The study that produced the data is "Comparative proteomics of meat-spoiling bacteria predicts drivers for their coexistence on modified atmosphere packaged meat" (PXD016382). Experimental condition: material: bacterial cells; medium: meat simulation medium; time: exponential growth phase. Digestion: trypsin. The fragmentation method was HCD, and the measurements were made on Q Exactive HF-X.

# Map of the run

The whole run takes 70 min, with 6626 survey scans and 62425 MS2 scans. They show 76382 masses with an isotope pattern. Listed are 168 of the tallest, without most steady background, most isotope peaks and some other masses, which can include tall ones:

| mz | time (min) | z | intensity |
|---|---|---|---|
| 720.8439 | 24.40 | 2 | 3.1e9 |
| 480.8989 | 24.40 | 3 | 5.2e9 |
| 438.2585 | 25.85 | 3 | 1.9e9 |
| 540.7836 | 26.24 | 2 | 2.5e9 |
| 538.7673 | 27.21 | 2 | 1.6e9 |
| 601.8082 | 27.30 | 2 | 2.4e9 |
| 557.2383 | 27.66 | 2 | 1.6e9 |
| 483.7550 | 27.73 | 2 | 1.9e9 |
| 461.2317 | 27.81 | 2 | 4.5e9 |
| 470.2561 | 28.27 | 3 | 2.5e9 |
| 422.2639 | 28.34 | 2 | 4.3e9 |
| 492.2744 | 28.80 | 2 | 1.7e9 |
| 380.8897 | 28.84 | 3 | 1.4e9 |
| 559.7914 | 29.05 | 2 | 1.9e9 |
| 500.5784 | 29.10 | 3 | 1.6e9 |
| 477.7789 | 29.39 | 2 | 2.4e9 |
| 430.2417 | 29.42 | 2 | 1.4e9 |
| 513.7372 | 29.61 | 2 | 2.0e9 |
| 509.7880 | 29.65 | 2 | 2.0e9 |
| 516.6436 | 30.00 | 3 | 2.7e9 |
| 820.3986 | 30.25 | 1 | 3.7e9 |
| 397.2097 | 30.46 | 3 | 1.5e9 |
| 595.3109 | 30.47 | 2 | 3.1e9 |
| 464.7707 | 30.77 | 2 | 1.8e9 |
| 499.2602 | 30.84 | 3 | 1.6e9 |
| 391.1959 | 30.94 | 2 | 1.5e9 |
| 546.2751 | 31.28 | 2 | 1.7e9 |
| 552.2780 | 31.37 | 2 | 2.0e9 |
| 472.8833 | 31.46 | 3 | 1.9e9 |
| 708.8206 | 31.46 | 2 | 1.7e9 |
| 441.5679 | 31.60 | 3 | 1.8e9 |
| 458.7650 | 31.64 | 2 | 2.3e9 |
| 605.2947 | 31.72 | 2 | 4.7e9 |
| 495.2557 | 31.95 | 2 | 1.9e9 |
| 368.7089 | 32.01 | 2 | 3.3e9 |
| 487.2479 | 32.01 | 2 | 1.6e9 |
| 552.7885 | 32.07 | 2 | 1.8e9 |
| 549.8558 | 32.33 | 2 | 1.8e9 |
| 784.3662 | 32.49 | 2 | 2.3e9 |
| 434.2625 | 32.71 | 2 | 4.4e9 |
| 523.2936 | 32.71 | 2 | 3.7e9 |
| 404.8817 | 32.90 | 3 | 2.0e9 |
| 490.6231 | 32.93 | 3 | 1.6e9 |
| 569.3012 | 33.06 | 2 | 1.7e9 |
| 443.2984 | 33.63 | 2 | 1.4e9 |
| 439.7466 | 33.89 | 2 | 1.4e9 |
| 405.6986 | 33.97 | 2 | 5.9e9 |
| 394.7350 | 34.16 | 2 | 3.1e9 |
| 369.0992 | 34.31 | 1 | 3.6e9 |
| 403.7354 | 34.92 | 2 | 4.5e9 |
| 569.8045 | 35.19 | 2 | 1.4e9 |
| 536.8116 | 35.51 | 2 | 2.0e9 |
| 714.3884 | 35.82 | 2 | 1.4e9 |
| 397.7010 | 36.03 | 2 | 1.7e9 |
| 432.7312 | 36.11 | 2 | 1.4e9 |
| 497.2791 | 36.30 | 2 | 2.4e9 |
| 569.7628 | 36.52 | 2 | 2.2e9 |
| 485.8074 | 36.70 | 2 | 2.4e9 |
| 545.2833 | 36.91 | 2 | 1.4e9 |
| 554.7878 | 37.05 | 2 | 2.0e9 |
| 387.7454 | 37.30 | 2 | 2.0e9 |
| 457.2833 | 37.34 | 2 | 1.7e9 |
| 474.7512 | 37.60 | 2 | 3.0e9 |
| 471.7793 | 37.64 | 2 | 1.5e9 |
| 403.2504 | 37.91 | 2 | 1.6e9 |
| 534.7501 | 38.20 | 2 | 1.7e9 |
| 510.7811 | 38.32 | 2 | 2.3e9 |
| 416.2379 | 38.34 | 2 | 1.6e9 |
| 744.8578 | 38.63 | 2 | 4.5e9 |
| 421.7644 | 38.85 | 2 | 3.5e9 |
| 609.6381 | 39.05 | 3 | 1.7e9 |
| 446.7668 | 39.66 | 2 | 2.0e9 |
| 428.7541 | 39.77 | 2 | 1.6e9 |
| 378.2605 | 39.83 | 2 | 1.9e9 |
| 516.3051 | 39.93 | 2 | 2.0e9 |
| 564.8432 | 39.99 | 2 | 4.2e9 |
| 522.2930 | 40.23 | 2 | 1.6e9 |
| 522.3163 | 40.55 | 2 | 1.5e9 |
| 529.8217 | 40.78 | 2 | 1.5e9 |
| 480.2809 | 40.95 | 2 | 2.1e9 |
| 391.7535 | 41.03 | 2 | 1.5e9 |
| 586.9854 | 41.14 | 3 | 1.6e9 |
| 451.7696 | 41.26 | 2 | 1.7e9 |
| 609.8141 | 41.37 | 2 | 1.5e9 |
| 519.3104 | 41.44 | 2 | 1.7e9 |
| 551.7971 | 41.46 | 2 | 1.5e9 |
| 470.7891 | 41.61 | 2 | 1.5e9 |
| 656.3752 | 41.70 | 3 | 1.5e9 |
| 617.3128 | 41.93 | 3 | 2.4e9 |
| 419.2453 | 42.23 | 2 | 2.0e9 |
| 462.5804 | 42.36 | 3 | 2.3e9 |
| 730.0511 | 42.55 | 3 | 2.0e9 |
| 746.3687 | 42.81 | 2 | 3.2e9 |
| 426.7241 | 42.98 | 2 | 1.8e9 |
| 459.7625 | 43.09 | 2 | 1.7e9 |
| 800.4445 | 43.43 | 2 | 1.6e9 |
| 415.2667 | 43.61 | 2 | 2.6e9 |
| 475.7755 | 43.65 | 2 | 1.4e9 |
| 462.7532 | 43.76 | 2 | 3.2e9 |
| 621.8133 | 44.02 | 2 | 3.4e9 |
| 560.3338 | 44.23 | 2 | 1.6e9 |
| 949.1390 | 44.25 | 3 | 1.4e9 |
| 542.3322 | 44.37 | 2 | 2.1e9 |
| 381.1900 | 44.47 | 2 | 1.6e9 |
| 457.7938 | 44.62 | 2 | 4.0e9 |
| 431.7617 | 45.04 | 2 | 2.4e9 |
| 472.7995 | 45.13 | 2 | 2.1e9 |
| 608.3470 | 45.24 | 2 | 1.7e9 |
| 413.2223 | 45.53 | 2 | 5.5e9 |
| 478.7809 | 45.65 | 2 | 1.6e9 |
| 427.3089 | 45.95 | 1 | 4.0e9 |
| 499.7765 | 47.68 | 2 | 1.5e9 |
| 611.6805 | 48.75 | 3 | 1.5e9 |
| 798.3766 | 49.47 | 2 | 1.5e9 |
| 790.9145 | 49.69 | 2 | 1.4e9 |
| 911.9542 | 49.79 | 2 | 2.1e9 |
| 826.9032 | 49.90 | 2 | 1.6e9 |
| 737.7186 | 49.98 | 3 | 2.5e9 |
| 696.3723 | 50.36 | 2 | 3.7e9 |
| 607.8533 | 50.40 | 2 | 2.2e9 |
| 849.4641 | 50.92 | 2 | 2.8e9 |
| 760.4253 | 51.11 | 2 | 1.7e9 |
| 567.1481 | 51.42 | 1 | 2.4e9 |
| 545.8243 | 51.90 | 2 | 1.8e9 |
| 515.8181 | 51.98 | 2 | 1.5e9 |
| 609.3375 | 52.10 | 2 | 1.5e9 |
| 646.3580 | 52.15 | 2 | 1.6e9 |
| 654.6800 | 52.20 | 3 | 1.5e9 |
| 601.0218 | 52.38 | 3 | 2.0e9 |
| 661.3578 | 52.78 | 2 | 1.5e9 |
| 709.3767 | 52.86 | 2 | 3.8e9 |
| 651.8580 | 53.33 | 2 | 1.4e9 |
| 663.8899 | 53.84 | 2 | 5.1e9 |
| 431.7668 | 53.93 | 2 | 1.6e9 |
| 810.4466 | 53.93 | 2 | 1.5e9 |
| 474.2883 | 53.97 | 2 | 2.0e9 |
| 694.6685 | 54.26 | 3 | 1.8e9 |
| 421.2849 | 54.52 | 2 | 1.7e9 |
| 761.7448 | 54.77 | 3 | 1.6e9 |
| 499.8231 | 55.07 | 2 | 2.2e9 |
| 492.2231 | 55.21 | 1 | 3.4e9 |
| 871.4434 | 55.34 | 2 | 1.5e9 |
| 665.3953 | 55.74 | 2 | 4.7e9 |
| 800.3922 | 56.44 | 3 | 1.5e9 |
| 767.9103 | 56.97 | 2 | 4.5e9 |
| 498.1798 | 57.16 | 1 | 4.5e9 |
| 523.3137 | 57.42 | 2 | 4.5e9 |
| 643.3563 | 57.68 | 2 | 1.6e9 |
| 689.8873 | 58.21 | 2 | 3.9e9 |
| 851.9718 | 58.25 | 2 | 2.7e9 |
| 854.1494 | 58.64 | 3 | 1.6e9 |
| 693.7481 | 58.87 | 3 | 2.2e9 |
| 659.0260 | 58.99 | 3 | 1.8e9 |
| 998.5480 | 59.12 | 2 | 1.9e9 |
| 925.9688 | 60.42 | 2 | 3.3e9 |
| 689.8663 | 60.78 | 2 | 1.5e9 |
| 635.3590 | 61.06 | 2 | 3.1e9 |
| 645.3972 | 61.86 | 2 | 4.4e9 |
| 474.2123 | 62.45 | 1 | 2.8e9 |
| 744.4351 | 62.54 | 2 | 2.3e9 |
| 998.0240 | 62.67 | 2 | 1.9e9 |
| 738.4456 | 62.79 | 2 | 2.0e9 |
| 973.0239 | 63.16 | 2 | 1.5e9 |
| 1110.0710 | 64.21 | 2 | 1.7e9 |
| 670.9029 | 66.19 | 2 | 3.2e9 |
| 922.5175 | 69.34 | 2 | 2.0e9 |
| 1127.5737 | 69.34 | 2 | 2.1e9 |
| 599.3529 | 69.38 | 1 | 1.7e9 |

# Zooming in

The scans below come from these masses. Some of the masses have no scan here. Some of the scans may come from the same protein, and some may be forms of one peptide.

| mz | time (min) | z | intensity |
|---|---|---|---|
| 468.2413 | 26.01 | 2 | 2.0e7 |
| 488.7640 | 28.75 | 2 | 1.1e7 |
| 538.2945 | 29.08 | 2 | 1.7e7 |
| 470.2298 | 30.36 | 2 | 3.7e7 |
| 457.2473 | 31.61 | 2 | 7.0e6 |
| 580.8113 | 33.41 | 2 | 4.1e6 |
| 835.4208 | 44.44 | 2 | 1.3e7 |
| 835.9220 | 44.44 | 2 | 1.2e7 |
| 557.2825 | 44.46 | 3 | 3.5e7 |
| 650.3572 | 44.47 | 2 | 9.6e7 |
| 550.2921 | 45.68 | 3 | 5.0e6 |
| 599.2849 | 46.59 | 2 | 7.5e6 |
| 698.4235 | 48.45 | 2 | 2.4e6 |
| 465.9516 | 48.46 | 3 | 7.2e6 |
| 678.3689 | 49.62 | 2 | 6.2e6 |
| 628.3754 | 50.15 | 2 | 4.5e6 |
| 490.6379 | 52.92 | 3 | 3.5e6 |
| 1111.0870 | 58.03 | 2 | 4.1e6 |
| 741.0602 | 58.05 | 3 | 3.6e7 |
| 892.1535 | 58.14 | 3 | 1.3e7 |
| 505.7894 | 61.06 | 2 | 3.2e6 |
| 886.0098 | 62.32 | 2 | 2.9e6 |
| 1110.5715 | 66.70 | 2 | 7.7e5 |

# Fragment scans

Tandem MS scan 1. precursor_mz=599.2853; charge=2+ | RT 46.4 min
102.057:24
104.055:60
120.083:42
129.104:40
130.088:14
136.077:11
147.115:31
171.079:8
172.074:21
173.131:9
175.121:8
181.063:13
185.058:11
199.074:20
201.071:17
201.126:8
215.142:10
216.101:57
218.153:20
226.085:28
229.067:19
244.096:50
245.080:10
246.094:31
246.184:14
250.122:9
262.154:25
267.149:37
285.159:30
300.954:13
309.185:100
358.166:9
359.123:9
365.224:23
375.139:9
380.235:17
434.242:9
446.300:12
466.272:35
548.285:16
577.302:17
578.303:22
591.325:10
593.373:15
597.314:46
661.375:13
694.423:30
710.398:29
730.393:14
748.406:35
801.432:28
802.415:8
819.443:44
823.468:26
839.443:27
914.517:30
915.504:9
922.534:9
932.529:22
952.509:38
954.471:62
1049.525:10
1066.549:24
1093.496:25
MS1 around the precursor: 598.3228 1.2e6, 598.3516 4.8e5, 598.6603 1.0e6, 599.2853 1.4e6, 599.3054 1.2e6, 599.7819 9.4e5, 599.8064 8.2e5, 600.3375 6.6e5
Assignment: NEDELMTFAK [80%]; ENDELMTFAK [20%]
Annotated peaks for the leading candidate: 102.057 = immonium E, 104.055 = immonium M, 120.083 = immonium F, 129.104 = y1-H2O, 130.088 = y1-NH3, 147.115 = y1, 201.126 = y2-NH3, 216.101 = a2, 218.153 = y2, 226.085 = b2-H2O, 244.096 = b2, 358.166 = int DEL, 359.123 = b3, 365.224 = y3, 466.272 = y4, 597.314 = y5, 710.398 = y6, 839.443 = y7, 954.471 = y8
Apparently also in the isolation window: MNEETFSLVK (2+, m/z 599.30): 246.094 = b2, 246.184 = y2, 375.139 = b3, 446.300 = y4, 593.373 = y5, 694.423 = y6, 823.468 = y7, 952.509 = y8, 1066.549 = y9

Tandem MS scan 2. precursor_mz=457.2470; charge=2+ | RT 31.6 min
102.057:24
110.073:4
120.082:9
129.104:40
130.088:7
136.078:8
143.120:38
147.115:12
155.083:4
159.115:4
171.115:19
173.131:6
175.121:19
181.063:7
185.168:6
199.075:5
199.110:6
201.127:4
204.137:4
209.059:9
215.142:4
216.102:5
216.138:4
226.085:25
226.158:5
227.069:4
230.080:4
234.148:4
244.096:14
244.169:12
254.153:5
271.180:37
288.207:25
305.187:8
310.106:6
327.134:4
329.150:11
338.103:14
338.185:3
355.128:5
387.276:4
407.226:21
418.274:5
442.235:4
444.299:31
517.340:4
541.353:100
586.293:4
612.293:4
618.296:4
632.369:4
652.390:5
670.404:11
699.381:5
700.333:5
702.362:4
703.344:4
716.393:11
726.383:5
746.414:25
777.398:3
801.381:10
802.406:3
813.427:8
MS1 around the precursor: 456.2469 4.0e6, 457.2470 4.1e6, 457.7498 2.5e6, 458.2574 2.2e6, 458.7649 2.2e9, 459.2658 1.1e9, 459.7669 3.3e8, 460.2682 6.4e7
Assignment: ENEPGVLR [99%]
Annotated peaks: 102.057 = a1, 155.083 = int PG, 175.121 = y1, 216.102 = a2, 226.085 = b2-H2O, 227.069 = b2-NH3, 244.096 = b2, 254.153 = int PGV, 271.180 = y5^2+, 288.207 = y2, 355.128 = b3-H2O, 387.276 = y3, 444.299 = y4, 541.353 = y5, 652.390 = y6-H2O, 670.404 = y6

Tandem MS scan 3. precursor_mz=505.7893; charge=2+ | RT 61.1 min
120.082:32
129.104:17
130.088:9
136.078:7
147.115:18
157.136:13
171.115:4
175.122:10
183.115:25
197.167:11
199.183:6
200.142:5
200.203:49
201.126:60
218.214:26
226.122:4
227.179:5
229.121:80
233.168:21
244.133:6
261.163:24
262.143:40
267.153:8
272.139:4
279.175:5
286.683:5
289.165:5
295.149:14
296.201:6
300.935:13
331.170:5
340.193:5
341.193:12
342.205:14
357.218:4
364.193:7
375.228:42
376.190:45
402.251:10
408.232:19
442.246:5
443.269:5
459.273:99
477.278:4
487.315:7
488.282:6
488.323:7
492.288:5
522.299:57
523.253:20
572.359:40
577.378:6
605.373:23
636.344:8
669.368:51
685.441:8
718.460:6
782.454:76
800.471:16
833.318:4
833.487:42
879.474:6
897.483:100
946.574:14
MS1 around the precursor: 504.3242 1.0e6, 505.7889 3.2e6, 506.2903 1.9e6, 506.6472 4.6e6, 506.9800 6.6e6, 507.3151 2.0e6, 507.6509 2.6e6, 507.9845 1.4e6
Assignment: IDLFFLDK [99%]
Annotated peaks: 120.082 = immonium F, 129.104 = y1-H2O, 130.088 = y1-NH3, 147.115 = y1, 201.126 = a2, 229.121 = b2, 233.168 = int LF-CO, 244.133 = y2-H2O, 261.163 = int LF, 262.143 = y2, 267.153 = int FF-CO, 295.149 = int FF, 342.205 = b3, 357.218 = y3-H2O, 375.228 = y3, 376.190 = int DLF, 408.232 = int LFF, 522.299 = y4, 636.344 = b5, 669.368 = y5, 782.454 = y6, 879.474 = y7-H2O, 897.483 = y7

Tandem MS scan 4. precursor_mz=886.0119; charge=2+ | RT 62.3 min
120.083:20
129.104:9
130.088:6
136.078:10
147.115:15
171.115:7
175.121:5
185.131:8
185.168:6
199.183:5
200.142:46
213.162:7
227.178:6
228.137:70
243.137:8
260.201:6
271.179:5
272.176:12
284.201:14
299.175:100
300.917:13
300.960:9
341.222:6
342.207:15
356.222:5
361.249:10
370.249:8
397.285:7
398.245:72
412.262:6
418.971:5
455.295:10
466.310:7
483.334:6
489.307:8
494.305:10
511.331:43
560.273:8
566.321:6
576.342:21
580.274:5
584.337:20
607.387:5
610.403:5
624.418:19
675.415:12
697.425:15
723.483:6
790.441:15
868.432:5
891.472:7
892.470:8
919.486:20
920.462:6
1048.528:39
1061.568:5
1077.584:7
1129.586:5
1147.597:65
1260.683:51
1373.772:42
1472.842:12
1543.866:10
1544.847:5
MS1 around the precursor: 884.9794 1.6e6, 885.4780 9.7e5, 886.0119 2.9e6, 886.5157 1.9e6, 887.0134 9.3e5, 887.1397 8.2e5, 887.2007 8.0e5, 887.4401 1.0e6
Assignment: NIAVLIVEEDVSQTIK [99%]
Annotated peaks: 129.104 = y1-H2O, 130.088 = y1-NH3, 147.115 = y1, 171.115 = int AV, 185.131 = int IA, 185.168 = int VL-CO, 199.183 = int LI-CO, 200.142 = a2, 213.162 = int VL, 227.178 = int LI, 228.137 = b2, 260.201 = y2, 271.179 = a3, 284.201 = int IAV, 299.175 = b3, 342.207 = int IVE, 361.249 = y3, 370.249 = a4, 397.285 = int IAVL, 398.245 = b4, 455.295 = int LIVE, 483.334 = a5, 489.307 = y4, 494.305 = b5-NH3, 511.331 = b5, 576.342 = y5, 607.387 = b6-NH3, 624.418 = b6, 675.415 = y6, 723.483 = b7, 790.441 = y7, 919.486 = y8, 1048.528 = y9, 1129.586 = y10-H2O, 1147.597 = y10, 1260.683 = y11, 1373.772 = y12, 1472.842 = y13, 1543.866 = y14

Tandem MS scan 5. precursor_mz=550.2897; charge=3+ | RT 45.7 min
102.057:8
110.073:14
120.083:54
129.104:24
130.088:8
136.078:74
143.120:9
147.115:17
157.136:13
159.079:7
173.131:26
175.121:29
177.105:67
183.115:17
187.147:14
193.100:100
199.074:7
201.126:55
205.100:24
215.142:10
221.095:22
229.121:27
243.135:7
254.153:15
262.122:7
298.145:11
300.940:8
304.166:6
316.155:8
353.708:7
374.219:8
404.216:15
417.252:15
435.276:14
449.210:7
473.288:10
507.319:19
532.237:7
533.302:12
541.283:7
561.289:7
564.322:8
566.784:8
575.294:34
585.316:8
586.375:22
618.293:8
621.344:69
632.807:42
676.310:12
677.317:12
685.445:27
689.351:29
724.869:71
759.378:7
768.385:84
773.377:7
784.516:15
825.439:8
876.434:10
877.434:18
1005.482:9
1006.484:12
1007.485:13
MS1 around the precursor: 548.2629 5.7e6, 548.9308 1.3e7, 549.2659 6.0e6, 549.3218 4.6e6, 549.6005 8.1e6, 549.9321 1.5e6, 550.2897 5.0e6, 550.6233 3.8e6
Assignment: LSAIDQAEDRDLFR [99%]
Annotated peaks: 102.057 = immonium E, 120.083 = immonium F, 173.131 = a2, 175.121 = y1, 183.115 = b2-H2O, 201.126 = b2, 254.153 = b3-H2O, 353.708 = y5^2+, 435.276 = y3, 566.784 = y9-NH3^2+, 575.294 = y9^2+, 632.807 = y10^2+, 689.351 = y11^2+, 724.869 = y12^2+, 759.378 = y13-H2O^2+, 768.385 = y13^2+
Apparently also in the isolation window: ESVVVLVAQR (2+, m/z 550.33): 316.155 = b3, 374.219 = y3, 473.288 = y4, 586.375 = y5, 685.445 = y6, 784.516 = y7

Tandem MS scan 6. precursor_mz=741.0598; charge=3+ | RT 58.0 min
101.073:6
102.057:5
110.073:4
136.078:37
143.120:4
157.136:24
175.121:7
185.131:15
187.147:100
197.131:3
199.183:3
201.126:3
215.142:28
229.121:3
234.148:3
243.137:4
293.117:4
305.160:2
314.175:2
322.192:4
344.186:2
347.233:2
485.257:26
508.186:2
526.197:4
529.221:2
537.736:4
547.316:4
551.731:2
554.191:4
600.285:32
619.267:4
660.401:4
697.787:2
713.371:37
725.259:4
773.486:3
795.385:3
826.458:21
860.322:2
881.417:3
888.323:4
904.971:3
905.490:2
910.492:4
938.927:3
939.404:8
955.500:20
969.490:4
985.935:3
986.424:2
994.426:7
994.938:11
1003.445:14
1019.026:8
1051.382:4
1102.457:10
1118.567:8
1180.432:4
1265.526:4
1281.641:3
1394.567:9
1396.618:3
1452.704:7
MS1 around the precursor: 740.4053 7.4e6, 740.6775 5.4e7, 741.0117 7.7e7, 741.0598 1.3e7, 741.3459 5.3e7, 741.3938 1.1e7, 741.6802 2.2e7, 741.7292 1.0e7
Assignment: AIVEATTHFEDYALLAELSK [90%]
Annotated peaks: 102.057 = immonium E, 110.073 = immonium H, 136.078 = immonium Y, 157.136 = a2, 185.131 = b2, 234.148 = y2, 314.175 = int LAE, 322.192 = y6-NH3^2+, 347.233 = y3, 547.316 = y5, 660.401 = y6, 773.486 = y7, 904.971 = y16^2+, 969.490 = y17^2+, 1019.026 = y18^2+
Apparently also in the isolation window: TLEDDGHGNYYEIIDYFR (3+, m/z 740.68): 175.121 = y1, 215.142 = b2, 344.186 = b3, 485.257 = y3, 600.285 = y4, 713.371 = y5, 826.458 = y6, 955.500 = y7, 1102.457 = b10, 1118.567 = y8, 1265.526 = b11, 1394.567 = b12, 1452.704 = y11

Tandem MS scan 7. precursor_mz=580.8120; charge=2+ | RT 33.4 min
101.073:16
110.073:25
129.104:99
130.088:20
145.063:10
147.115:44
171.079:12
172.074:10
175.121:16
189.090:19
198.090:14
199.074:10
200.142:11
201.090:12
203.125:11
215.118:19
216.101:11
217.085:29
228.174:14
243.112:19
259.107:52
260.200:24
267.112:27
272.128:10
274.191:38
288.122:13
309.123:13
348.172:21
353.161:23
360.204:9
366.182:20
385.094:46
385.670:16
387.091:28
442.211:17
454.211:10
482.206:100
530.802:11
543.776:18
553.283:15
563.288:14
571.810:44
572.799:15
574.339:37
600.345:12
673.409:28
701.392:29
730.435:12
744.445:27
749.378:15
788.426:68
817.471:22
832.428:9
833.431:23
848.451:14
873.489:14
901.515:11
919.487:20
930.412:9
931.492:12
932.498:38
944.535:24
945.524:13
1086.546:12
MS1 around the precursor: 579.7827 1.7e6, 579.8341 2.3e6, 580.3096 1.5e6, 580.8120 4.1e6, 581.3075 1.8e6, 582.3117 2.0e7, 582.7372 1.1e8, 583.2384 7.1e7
Assignment: SEAEAVTIANR [90%]
Annotated peaks: 175.121 = y1, 189.090 = a2, 199.074 = b2-H2O, 217.085 = b2, 288.122 = b3, 360.204 = y3, 574.339 = y5, 673.409 = y6, 744.445 = y7, 873.489 = y8, 944.535 = y9

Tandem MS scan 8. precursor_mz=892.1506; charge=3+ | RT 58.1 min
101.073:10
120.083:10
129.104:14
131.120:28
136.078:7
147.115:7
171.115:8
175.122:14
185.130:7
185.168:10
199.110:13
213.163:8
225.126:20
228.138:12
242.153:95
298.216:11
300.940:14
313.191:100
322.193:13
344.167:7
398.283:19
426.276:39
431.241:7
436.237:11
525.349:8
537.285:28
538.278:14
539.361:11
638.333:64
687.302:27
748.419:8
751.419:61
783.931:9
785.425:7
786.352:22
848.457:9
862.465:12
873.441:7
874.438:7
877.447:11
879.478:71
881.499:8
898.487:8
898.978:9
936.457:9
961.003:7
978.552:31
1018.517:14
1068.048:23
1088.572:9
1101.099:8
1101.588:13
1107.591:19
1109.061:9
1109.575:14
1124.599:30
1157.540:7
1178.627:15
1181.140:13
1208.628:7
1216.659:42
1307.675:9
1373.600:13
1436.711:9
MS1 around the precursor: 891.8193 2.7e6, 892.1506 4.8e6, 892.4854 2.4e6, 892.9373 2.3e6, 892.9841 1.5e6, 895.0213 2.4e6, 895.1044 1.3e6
Assignment: IQAIIVDQLDKEEAEVQLTTNFR isolated at M+1 [99%]
Annotated peaks: 101.073 = immonium Q, 120.083 = immonium F, 175.122 = y1, 185.130 = int AI, 185.168 = int IV-CO, 213.163 = int IV, 225.126 = b2-NH3, 228.138 = int VQ, 242.153 = b2, 298.216 = int AII, 313.191 = b3, 322.193 = y2, 398.283 = a4, 426.276 = b4, 431.241 = y7-H2O^2+, 436.237 = y3, 537.285 = y4, 539.361 = b5, 638.333 = y5, 748.419 = b13^2+, 751.419 = y6, 783.931 = b14^2+, 848.457 = b15^2+, 862.465 = y7-NH3, 879.478 = y7, 961.003 = y16^2+, 978.552 = y8, 1018.517 = y17^2+, 1068.048 = y18^2+, 1107.591 = y9, 1124.599 = y19^2+, 1178.627 = y10, 1181.140 = y20^2+, 1216.659 = y21^2+, 1307.675 = y11, 1436.711 = y12

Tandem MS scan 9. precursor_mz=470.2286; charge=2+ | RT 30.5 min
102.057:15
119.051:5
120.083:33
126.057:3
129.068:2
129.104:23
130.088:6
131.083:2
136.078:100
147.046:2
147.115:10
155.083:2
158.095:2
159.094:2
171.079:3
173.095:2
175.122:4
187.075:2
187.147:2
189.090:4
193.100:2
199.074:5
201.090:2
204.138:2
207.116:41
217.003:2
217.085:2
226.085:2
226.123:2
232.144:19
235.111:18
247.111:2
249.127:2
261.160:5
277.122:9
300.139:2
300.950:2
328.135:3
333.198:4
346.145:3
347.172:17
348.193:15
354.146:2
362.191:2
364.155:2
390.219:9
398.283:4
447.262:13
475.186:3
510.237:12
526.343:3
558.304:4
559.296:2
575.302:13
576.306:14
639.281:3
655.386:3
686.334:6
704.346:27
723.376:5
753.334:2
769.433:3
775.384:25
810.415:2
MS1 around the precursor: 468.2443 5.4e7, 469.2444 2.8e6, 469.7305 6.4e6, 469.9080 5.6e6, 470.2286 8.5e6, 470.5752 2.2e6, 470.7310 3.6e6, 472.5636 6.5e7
Assignment: ESFEVSNK [90%]
Annotated peaks: 102.057 = a1, 120.083 = immonium F, 129.104 = y1-H2O, 130.088 = y1-NH3, 147.115 = y1, 189.090 = a2, 199.074 = b2-H2O, 217.085 = b2, 261.160 = y2, 346.145 = b3-H2O, 348.193 = y3, 362.191 = y6^2+, 364.155 = b3, 447.262 = y4, 475.186 = b4-H2O, 576.306 = y5, 723.376 = y6, 810.415 = y7

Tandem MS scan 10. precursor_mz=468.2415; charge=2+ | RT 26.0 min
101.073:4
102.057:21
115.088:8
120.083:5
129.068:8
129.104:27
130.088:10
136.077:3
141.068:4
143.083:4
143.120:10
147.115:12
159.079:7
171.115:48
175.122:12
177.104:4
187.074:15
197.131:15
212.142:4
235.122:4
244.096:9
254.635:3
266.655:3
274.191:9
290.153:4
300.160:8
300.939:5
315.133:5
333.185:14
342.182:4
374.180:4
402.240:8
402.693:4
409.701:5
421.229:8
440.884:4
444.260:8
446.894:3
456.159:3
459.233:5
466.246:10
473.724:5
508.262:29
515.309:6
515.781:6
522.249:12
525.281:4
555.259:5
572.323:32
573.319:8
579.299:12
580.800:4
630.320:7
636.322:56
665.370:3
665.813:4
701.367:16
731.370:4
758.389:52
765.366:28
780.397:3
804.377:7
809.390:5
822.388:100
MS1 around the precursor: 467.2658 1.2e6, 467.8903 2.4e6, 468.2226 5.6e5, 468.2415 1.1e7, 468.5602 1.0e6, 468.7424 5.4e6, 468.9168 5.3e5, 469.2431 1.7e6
Assignment: IGEGASM[+15.9949]VR [99%]
Annotated peaks: 101.073 = int GA-CO, 102.057 = immonium E, 129.068 = int GA, 141.068 = int AS-H2O, 143.120 = a2, 159.079 = int AS, 171.115 = b2, 175.122 = y1, 187.074 = int GE, 244.096 = int GEG, 254.635 = y4^2+, 274.191 = y2, 290.153 = y5^2+, 300.160 = b3, 315.133 = int GEGA, 374.180 = y7-H2O^2+, 402.693 = y8-H2O^2+, 421.229 = y3, 444.260 = y4-CH4SO, 459.233 = p-H2O^2+, 508.262 = y4, 572.323 = y6-CH4SO, 579.299 = y5, 636.322 = y6, 701.367 = y7-CH4SO, 758.389 = y8-CH4SO, 765.366 = y7, 804.377 = y8-H2O, 822.388 = y8

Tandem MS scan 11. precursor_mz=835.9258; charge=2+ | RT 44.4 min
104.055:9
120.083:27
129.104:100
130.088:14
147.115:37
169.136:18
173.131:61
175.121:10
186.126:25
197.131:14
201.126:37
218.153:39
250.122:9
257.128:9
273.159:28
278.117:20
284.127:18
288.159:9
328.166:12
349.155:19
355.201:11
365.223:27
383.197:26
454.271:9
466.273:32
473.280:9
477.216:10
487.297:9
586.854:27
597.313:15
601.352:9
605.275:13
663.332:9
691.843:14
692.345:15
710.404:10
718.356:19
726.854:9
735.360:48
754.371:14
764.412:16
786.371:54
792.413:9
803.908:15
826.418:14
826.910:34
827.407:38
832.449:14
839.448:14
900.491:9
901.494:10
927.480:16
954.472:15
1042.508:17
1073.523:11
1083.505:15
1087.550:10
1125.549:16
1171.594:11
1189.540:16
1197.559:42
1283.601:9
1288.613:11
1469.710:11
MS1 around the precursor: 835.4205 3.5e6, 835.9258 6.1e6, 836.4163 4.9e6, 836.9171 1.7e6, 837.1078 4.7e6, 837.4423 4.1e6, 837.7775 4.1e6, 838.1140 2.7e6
Assignment: SLSGKNEDELMTFAK isolated at M+1 [99%]
Annotated peaks: 104.055 = immonium M, 120.083 = immonium F, 129.104 = y1-H2O, 130.088 = y1-NH3, 147.115 = y1, 173.131 = a2, 186.126 = int GK, 201.126 = b2, 218.153 = y2, 273.159 = int SGK, 288.159 = b3, 365.223 = y3, 466.273 = y4, 473.280 = b5, 597.313 = y5, 663.332 = y11^2+, 691.843 = y12^2+, 692.345 = y12^2+ M+1, 710.404 = y6, 735.360 = y13^2+, 826.418 = p-H2O^2+, 826.910 = p-NH3^2+, 827.407 = p-NH3^2+ M+1, 839.448 = y7, 954.472 = y8, 1073.523 = b10, 1197.559 = y10, 1469.710 = y13

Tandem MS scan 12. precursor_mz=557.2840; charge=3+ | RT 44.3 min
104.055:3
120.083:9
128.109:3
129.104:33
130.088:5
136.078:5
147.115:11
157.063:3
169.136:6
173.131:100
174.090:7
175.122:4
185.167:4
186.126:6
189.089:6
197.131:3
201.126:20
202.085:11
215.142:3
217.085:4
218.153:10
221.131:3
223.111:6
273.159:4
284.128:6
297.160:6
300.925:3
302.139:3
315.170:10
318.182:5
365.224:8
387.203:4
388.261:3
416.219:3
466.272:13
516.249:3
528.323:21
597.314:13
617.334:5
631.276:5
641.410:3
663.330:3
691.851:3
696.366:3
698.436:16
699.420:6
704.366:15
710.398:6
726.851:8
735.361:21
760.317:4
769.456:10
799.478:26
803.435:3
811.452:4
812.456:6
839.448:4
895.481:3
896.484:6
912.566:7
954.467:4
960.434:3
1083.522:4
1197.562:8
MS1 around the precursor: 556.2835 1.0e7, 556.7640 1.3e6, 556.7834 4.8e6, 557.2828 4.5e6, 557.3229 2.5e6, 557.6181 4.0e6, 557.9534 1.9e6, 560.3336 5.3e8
Assignment: SLSGKNEDELMTFAK [99%]
Annotated peaks: 104.055 = immonium M, 120.083 = immonium F, 129.104 = y1-H2O, 130.088 = y1-NH3, 147.115 = y1, 173.131 = a2, 186.126 = int GK, 201.126 = b2, 218.153 = y2, 273.159 = int SGK, 365.224 = y3, 387.203 = int SGKN, 466.272 = y4, 597.314 = y5, 663.330 = y11^2+, 691.851 = y12^2+, 710.398 = y6, 726.851 = b13^2+, 735.361 = y13^2+, 839.448 = y7, 954.467 = y8, 960.434 = b9, 1083.522 = y9, 1197.562 = y10

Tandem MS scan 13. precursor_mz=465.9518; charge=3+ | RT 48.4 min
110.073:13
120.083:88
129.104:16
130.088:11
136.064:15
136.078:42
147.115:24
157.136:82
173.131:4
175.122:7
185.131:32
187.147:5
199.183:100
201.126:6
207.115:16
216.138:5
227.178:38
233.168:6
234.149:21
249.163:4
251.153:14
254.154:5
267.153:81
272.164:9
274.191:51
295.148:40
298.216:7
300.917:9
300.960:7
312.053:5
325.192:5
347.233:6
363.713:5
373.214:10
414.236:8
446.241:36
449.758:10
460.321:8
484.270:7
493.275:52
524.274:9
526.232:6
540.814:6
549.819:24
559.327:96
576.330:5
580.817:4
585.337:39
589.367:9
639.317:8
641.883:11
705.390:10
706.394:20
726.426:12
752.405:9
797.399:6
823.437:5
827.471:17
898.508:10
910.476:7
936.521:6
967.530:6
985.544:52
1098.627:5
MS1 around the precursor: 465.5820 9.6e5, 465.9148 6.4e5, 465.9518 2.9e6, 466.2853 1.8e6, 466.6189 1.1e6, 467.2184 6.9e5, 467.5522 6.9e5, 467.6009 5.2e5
Assignment: ILAISATHELLSK [99%]
Annotated peaks: 110.073 = immonium H, 129.104 = y1-H2O, 130.088 = y1-NH3, 147.115 = y1, 199.183 = a2, 216.138 = y2-H2O, 227.178 = b2, 234.149 = y2, 254.154 = int AIS-H2O, 272.164 = int AIS, 298.216 = b3, 347.233 = y3, 363.713 = y6^2+, 373.214 = int ISAT, 414.236 = y7^2+, 449.758 = y8^2+, 460.321 = y4, 484.270 = y9-H2O^2+, 493.275 = y9^2+, 540.814 = y10-H2O^2+, 549.819 = y10^2+, 576.330 = y11-H2O^2+, 585.337 = y11^2+, 589.367 = y5, 641.883 = y12^2+, 726.426 = y6, 827.471 = y7, 898.508 = y8, 936.521 = b9, 967.530 = y9-H2O, 985.544 = y9, 1098.627 = y10

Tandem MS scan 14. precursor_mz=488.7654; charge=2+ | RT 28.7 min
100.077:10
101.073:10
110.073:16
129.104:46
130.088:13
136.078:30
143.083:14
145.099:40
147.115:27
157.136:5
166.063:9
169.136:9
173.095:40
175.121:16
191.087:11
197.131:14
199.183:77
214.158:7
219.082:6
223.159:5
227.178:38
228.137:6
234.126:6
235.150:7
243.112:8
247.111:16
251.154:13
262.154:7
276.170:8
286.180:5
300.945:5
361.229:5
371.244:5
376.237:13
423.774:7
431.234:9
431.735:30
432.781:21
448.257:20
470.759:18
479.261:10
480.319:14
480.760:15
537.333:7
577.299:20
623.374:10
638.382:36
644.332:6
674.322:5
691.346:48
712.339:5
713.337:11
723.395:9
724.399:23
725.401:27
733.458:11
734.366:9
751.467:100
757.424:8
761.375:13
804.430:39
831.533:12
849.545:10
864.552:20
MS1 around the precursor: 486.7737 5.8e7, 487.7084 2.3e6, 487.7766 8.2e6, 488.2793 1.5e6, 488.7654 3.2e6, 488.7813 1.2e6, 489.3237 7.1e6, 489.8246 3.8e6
Assignment: TALNESVSR [99%]
Annotated peaks: 145.099 = a2, 173.095 = b2, 175.121 = y1, 262.154 = y2, 286.180 = b3, 431.234 = y4-NH3, 448.257 = y4, 577.299 = y5, 674.322 = y6-NH3, 691.346 = y6, 804.430 = y7
Apparently also in the isolation window: LLLTRPHK (2+, m/z 489.32): 147.115 = y1, 227.178 = b2, 537.333 = y4, 638.382 = y5, 751.467 = y6, 831.533 = b7, 864.552 = y7

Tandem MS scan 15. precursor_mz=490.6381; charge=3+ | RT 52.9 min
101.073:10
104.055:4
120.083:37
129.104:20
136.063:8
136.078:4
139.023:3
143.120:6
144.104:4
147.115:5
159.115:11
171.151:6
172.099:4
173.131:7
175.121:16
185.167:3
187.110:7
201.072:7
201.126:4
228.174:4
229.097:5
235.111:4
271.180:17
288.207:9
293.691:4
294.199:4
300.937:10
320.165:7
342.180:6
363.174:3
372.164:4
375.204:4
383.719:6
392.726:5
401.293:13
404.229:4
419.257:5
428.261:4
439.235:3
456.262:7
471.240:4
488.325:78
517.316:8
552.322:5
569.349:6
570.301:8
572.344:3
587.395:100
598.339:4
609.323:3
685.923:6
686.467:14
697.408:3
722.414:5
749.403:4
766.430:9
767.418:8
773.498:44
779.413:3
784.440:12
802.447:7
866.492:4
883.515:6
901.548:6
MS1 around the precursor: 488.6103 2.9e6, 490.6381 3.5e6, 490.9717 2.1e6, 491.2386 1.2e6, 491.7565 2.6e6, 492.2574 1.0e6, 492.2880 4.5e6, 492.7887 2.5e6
Assignment: VKNNLQSVVSLLR [99%]
Annotated peaks: 101.073 = immonium Q, 159.115 = int SV-CO, 173.131 = int SL-CO, 175.121 = y1, 187.110 = int SV, 201.126 = int SL, 228.174 = b2, 229.097 = int NN, 271.180 = y2-NH3, 288.207 = y2, 294.199 = y5^2+, 342.180 = int NNL, 383.719 = b7-H2O^2+, 392.726 = b7^2+, 401.293 = y3, 439.235 = b4-NH3, 456.262 = b4, 488.325 = y4, 552.322 = b5-NH3, 569.349 = b5, 587.395 = y5, 685.923 = y12^2+, 686.467 = y6, 697.408 = b6, 766.430 = b7-H2O, 767.418 = b7-NH3, 773.498 = y7, 784.440 = b7, 866.492 = b8-NH3, 883.515 = b8

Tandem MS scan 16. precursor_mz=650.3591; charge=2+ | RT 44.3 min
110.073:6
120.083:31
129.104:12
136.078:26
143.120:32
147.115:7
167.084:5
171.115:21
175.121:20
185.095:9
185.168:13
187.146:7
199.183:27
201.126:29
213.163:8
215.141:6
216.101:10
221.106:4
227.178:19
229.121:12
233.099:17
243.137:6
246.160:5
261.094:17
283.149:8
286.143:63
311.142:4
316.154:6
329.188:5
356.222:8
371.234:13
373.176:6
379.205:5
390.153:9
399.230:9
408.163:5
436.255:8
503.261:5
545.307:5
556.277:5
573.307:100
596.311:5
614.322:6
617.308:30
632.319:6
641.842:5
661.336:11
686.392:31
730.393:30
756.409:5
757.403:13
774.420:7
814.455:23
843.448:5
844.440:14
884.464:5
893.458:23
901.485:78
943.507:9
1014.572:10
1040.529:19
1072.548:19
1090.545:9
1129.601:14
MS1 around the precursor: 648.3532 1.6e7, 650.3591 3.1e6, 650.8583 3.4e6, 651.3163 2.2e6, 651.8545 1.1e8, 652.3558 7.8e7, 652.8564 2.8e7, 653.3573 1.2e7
Assignment: GIDISQIPATER [99%]
Annotated peaks: 143.120 = a2, 171.115 = b2, 175.121 = y1, 201.126 = int IS, 216.101 = int SQ, 229.121 = int ID, 286.143 = b3, 316.154 = int DIS, 329.188 = int ISQ, 371.234 = a4, 399.230 = b4, 556.277 = y5-NH3, 573.307 = y5, 596.311 = b6-H2O, 614.322 = b6, 641.842 = p-NH3^2+, 686.392 = y6, 814.455 = y7, 884.464 = y8-NH3, 901.485 = y8, 1014.572 = y9, 1129.601 = y10

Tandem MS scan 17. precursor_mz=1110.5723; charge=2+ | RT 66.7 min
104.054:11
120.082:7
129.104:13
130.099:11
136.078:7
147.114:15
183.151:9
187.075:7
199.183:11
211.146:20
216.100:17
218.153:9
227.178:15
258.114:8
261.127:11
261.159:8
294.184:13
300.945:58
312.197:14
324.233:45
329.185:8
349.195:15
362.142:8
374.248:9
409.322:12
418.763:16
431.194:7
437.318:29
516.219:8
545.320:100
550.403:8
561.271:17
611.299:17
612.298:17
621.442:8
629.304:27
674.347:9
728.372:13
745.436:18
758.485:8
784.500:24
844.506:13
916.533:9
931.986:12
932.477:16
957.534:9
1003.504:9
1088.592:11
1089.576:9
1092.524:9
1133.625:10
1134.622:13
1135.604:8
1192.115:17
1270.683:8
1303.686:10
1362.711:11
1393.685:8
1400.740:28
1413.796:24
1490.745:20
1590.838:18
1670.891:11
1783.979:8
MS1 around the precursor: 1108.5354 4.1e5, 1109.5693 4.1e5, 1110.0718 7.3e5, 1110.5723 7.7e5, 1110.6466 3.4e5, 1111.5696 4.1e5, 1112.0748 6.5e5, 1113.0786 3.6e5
Assignment: MADPTIVEEVM[+15.9949]AAVSIPVMAK isolated at M+2 [90%]
Annotated peaks: 104.054 = immonium M, 129.104 = y1-H2O, 147.114 = y1, 218.153 = y2, 294.184 = int PTI-H2O, 312.197 = int PTI, 329.185 = int AAVS, 349.195 = y3, 516.219 = b5, 545.320 = y5, 611.299 = b6-H2O, 612.298 = b6-H2O M+1, 629.304 = b6, 728.372 = b7, 745.436 = y7, 844.506 = y8, 1133.625 = y11, 1134.622 = y11 M+1

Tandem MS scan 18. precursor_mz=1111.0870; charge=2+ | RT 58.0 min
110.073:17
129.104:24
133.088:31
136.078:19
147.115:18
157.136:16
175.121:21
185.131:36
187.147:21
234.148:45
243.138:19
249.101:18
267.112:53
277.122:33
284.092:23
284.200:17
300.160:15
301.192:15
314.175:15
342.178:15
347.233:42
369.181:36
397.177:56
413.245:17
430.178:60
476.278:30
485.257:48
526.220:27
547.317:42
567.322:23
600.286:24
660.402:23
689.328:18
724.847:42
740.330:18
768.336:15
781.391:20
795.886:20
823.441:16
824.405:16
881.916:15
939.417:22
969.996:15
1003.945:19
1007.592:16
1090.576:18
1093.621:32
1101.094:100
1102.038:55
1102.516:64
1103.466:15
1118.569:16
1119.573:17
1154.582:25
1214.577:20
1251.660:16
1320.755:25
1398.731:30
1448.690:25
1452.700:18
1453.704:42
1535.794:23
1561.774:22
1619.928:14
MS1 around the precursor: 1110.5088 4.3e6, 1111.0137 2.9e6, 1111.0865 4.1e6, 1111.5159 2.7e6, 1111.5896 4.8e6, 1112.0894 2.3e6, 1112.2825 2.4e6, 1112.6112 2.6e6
Same neutral mass as scan 6, in a different charge state and at about the same time. Recurring here: that scan's b2, y2, y3, y5 and y6.
Assignment: AIVEATTHFEDYALLAELSK [99%]
Annotated peaks: 110.073 = immonium H, 129.104 = y1-H2O, 136.078 = immonium Y, 147.115 = y1, 157.136 = a2, 185.131 = b2, 234.148 = y2, 284.200 = b3, 300.160 = int VEA, 314.175 = int LAE, 347.233 = y3, 413.245 = b4, 476.278 = y4, 547.317 = y5, 567.322 = b6-H2O, 660.402 = y6, 689.328 = b12^2+, 724.847 = b13^2+, 781.391 = b14^2+, 823.441 = b8, 1007.592 = y9, 1214.577 = b11, 1251.660 = y11, 1398.731 = y12, 1448.690 = b13, 1535.794 = y13, 1561.774 = b14
Apparently also in the isolation window: TLEDDGHGNYYEIIDYFR (2+, m/z 1110.51): 175.121 = y1, 485.257 = y3, 600.286 = y4, 1118.569 = y8, 1452.700 = y11

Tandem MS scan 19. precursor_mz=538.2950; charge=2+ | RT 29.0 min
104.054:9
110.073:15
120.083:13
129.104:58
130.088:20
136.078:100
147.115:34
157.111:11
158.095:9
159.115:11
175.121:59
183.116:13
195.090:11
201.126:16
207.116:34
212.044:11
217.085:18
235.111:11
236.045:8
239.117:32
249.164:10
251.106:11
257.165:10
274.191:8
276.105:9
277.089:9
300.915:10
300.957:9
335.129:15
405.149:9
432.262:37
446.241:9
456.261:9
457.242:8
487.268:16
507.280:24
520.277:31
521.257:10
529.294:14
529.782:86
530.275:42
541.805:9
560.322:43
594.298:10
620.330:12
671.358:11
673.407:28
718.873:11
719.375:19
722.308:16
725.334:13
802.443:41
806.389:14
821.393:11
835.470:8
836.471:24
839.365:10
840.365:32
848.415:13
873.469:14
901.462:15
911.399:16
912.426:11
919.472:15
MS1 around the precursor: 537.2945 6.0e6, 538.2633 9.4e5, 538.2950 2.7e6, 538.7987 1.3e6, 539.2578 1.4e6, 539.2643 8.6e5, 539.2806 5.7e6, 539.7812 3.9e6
Assignment: RIGEGASMVR [99%]
Annotated peaks: 104.054 = immonium M, 157.111 = y1-H2O, 158.095 = y1-NH3, 175.121 = y1, 257.165 = y2-NH3, 274.191 = y2, 456.261 = b4, 529.294 = p-H2O^2+, 529.782 = p-NH3^2+, 620.330 = y6, 671.358 = b7, 806.389 = y8, 873.469 = a9, 901.462 = b9, 919.472 = y9

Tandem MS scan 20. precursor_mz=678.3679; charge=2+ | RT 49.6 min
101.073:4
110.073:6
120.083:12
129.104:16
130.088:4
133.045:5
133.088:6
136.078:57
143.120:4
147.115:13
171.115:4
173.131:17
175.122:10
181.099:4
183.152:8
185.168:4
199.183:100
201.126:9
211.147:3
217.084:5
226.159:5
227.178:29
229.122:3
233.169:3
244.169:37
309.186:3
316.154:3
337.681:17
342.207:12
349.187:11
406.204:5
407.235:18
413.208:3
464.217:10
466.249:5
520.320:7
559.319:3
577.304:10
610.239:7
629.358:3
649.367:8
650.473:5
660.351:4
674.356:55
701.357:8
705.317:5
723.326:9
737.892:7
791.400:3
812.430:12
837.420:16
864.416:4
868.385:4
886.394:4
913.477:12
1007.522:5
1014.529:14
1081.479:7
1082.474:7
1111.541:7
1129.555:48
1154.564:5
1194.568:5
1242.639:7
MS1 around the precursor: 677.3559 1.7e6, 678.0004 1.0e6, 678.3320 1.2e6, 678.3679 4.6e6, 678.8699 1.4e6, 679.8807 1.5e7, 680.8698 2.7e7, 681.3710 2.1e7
Assignment: LLDTTYELYPK [99%]
Annotated peaks: 129.104 = y1-H2O, 130.088 = y1-NH3, 136.078 = immonium Y, 147.115 = y1, 199.183 = a2, 201.126 = int LD-CO, 217.084 = int DT, 226.159 = y2-H2O, 227.178 = b2, 229.122 = int LD, 244.169 = y2, 342.207 = b3, 406.204 = int YEL, 407.235 = y3, 520.320 = y4, 649.367 = y5, 812.430 = y6, 913.477 = y7, 1014.529 = y8, 1111.541 = y9-H2O, 1129.555 = y9, 1242.639 = y10

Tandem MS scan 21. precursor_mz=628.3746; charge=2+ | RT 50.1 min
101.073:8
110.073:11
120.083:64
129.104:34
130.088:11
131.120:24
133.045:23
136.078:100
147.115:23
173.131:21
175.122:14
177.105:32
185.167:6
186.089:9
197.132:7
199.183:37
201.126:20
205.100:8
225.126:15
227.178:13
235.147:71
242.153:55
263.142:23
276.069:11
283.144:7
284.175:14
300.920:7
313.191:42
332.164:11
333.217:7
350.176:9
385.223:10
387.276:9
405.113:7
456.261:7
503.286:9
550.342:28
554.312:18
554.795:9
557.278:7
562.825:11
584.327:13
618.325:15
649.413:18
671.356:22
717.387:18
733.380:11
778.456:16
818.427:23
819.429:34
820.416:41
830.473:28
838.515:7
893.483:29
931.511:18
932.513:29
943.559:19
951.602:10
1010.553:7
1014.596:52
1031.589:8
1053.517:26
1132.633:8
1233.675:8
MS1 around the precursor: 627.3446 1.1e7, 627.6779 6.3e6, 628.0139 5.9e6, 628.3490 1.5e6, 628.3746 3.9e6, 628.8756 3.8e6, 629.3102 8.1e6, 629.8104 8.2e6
Assignment: IQAIIVDQLDK [99%]
Annotated peaks: 101.073 = immonium Q, 129.104 = y1-H2O, 130.088 = y1-NH3, 147.115 = y1, 225.126 = b2-NH3, 242.153 = b2, 313.191 = b3, 503.286 = y4, 562.825 = y10-H2O^2+, 717.387 = y6, 830.473 = y7, 943.559 = y8, 1014.596 = y9
Apparently also in the isolation window: VYSLGQTTVIFSGAATHK (3+, m/z 627.34): 263.142 = b2, 284.175 = y2, 350.176 = b3, 385.223 = y3, 456.261 = y4, 584.327 = y6, 671.356 = y7, 818.427 = y8, 931.511 = y9

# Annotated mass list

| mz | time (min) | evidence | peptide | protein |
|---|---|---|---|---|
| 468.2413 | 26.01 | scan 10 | IGEGASM[+15.9949]VR | pdxS |
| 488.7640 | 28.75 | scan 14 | TALNESVSR | histidine kinase (A0AAW9JN28) |
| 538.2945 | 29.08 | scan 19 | RIGEGASMVR | pdxS |
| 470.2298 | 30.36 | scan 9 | ESFEVSNK | histidine kinase (A0AAW9JN28) |
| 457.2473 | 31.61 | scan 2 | ENEPGVLR | histidine kinase (A0AAW9JN28) |
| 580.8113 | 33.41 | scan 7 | SEAEAVTIANR | carB |
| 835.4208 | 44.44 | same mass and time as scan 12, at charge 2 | SLSGKNEDELMTFAK | pdxS |
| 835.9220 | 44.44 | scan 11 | SLSGKNEDELMTFAK isolated at M+1 | pdxS |
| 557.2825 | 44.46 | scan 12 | SLSGKNEDELMTFAK | pdxS |
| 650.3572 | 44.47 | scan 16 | GIDISQIPATER | pdxS |
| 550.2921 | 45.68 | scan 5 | LSAIDQAEDRDLFR | carB |
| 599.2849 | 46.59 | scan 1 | NEDELMTFAK (uncertain) | pdxS, if the peptide is right |
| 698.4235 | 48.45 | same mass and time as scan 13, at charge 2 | ILAISATHELLSK | histidine kinase (A0AAW9JN28) |
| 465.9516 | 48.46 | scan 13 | ILAISATHELLSK | histidine kinase (A0AAW9JN28) |
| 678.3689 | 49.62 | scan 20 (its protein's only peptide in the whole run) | LLDTTYELYPK | Uncharacterized protein (A0AAW9JNB9) (rests on one peptide) |
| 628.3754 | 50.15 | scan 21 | IQAIIVDQLDK | acpP |
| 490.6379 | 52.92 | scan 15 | VKNNLQSVVSLLR | histidine kinase (A0AAW9JN28) |
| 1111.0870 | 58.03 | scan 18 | AIVEATTHFEDYALLAELSK | pdxS |
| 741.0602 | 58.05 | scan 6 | AIVEATTHFEDYALLAELSK | pdxS |
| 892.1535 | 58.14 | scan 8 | IQAIIVDQLDKEEAEVQLTTNFR isolated at M+1 | acpP |
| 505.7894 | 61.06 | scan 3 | IDLFFLDK | carB |
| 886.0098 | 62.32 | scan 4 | NIAVLIVEEDVSQTIK | histidine kinase (A0AAW9JN28) |
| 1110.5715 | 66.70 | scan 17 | MADPTIVEEVM[+15.9949]AAVSIPVMAK isolated at M+2 | pdxS |

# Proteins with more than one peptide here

- Scans 2, 4, 9, 13, 14 and 15: 6 peptides of histidine kinase (RAK27_04045, A0AAW9JN28). These scans cover residues 81-88, 122-145, 289-301 and 314-335 of its 475 residues.
- Scans 3, 5 and 7: 3 peptides of Carbamoyl phosphate synthase large chain (carB, A0AAW9K0N7). These scans cover residues 120-133, 454-461 and 689-699 of its 1059 residues.
- Scans 6, 10, 11, 12, 16, 17, 18 and 19: 6 peptides of Pyridoxal 5'-phosphate synthase subunit PdxS (pdxS, A0AAW9K287). These scans cover residues 63-83, 140-149, 175-189, 252-271 and 279-290 of its 296 residues. Scan 1 may belong here too.
- Scans 8 and 21: 2 peptides of Acyl carrier protein (acpP, A0AAW9JRT9). These scans cover residues 6-28 of its 76 residues.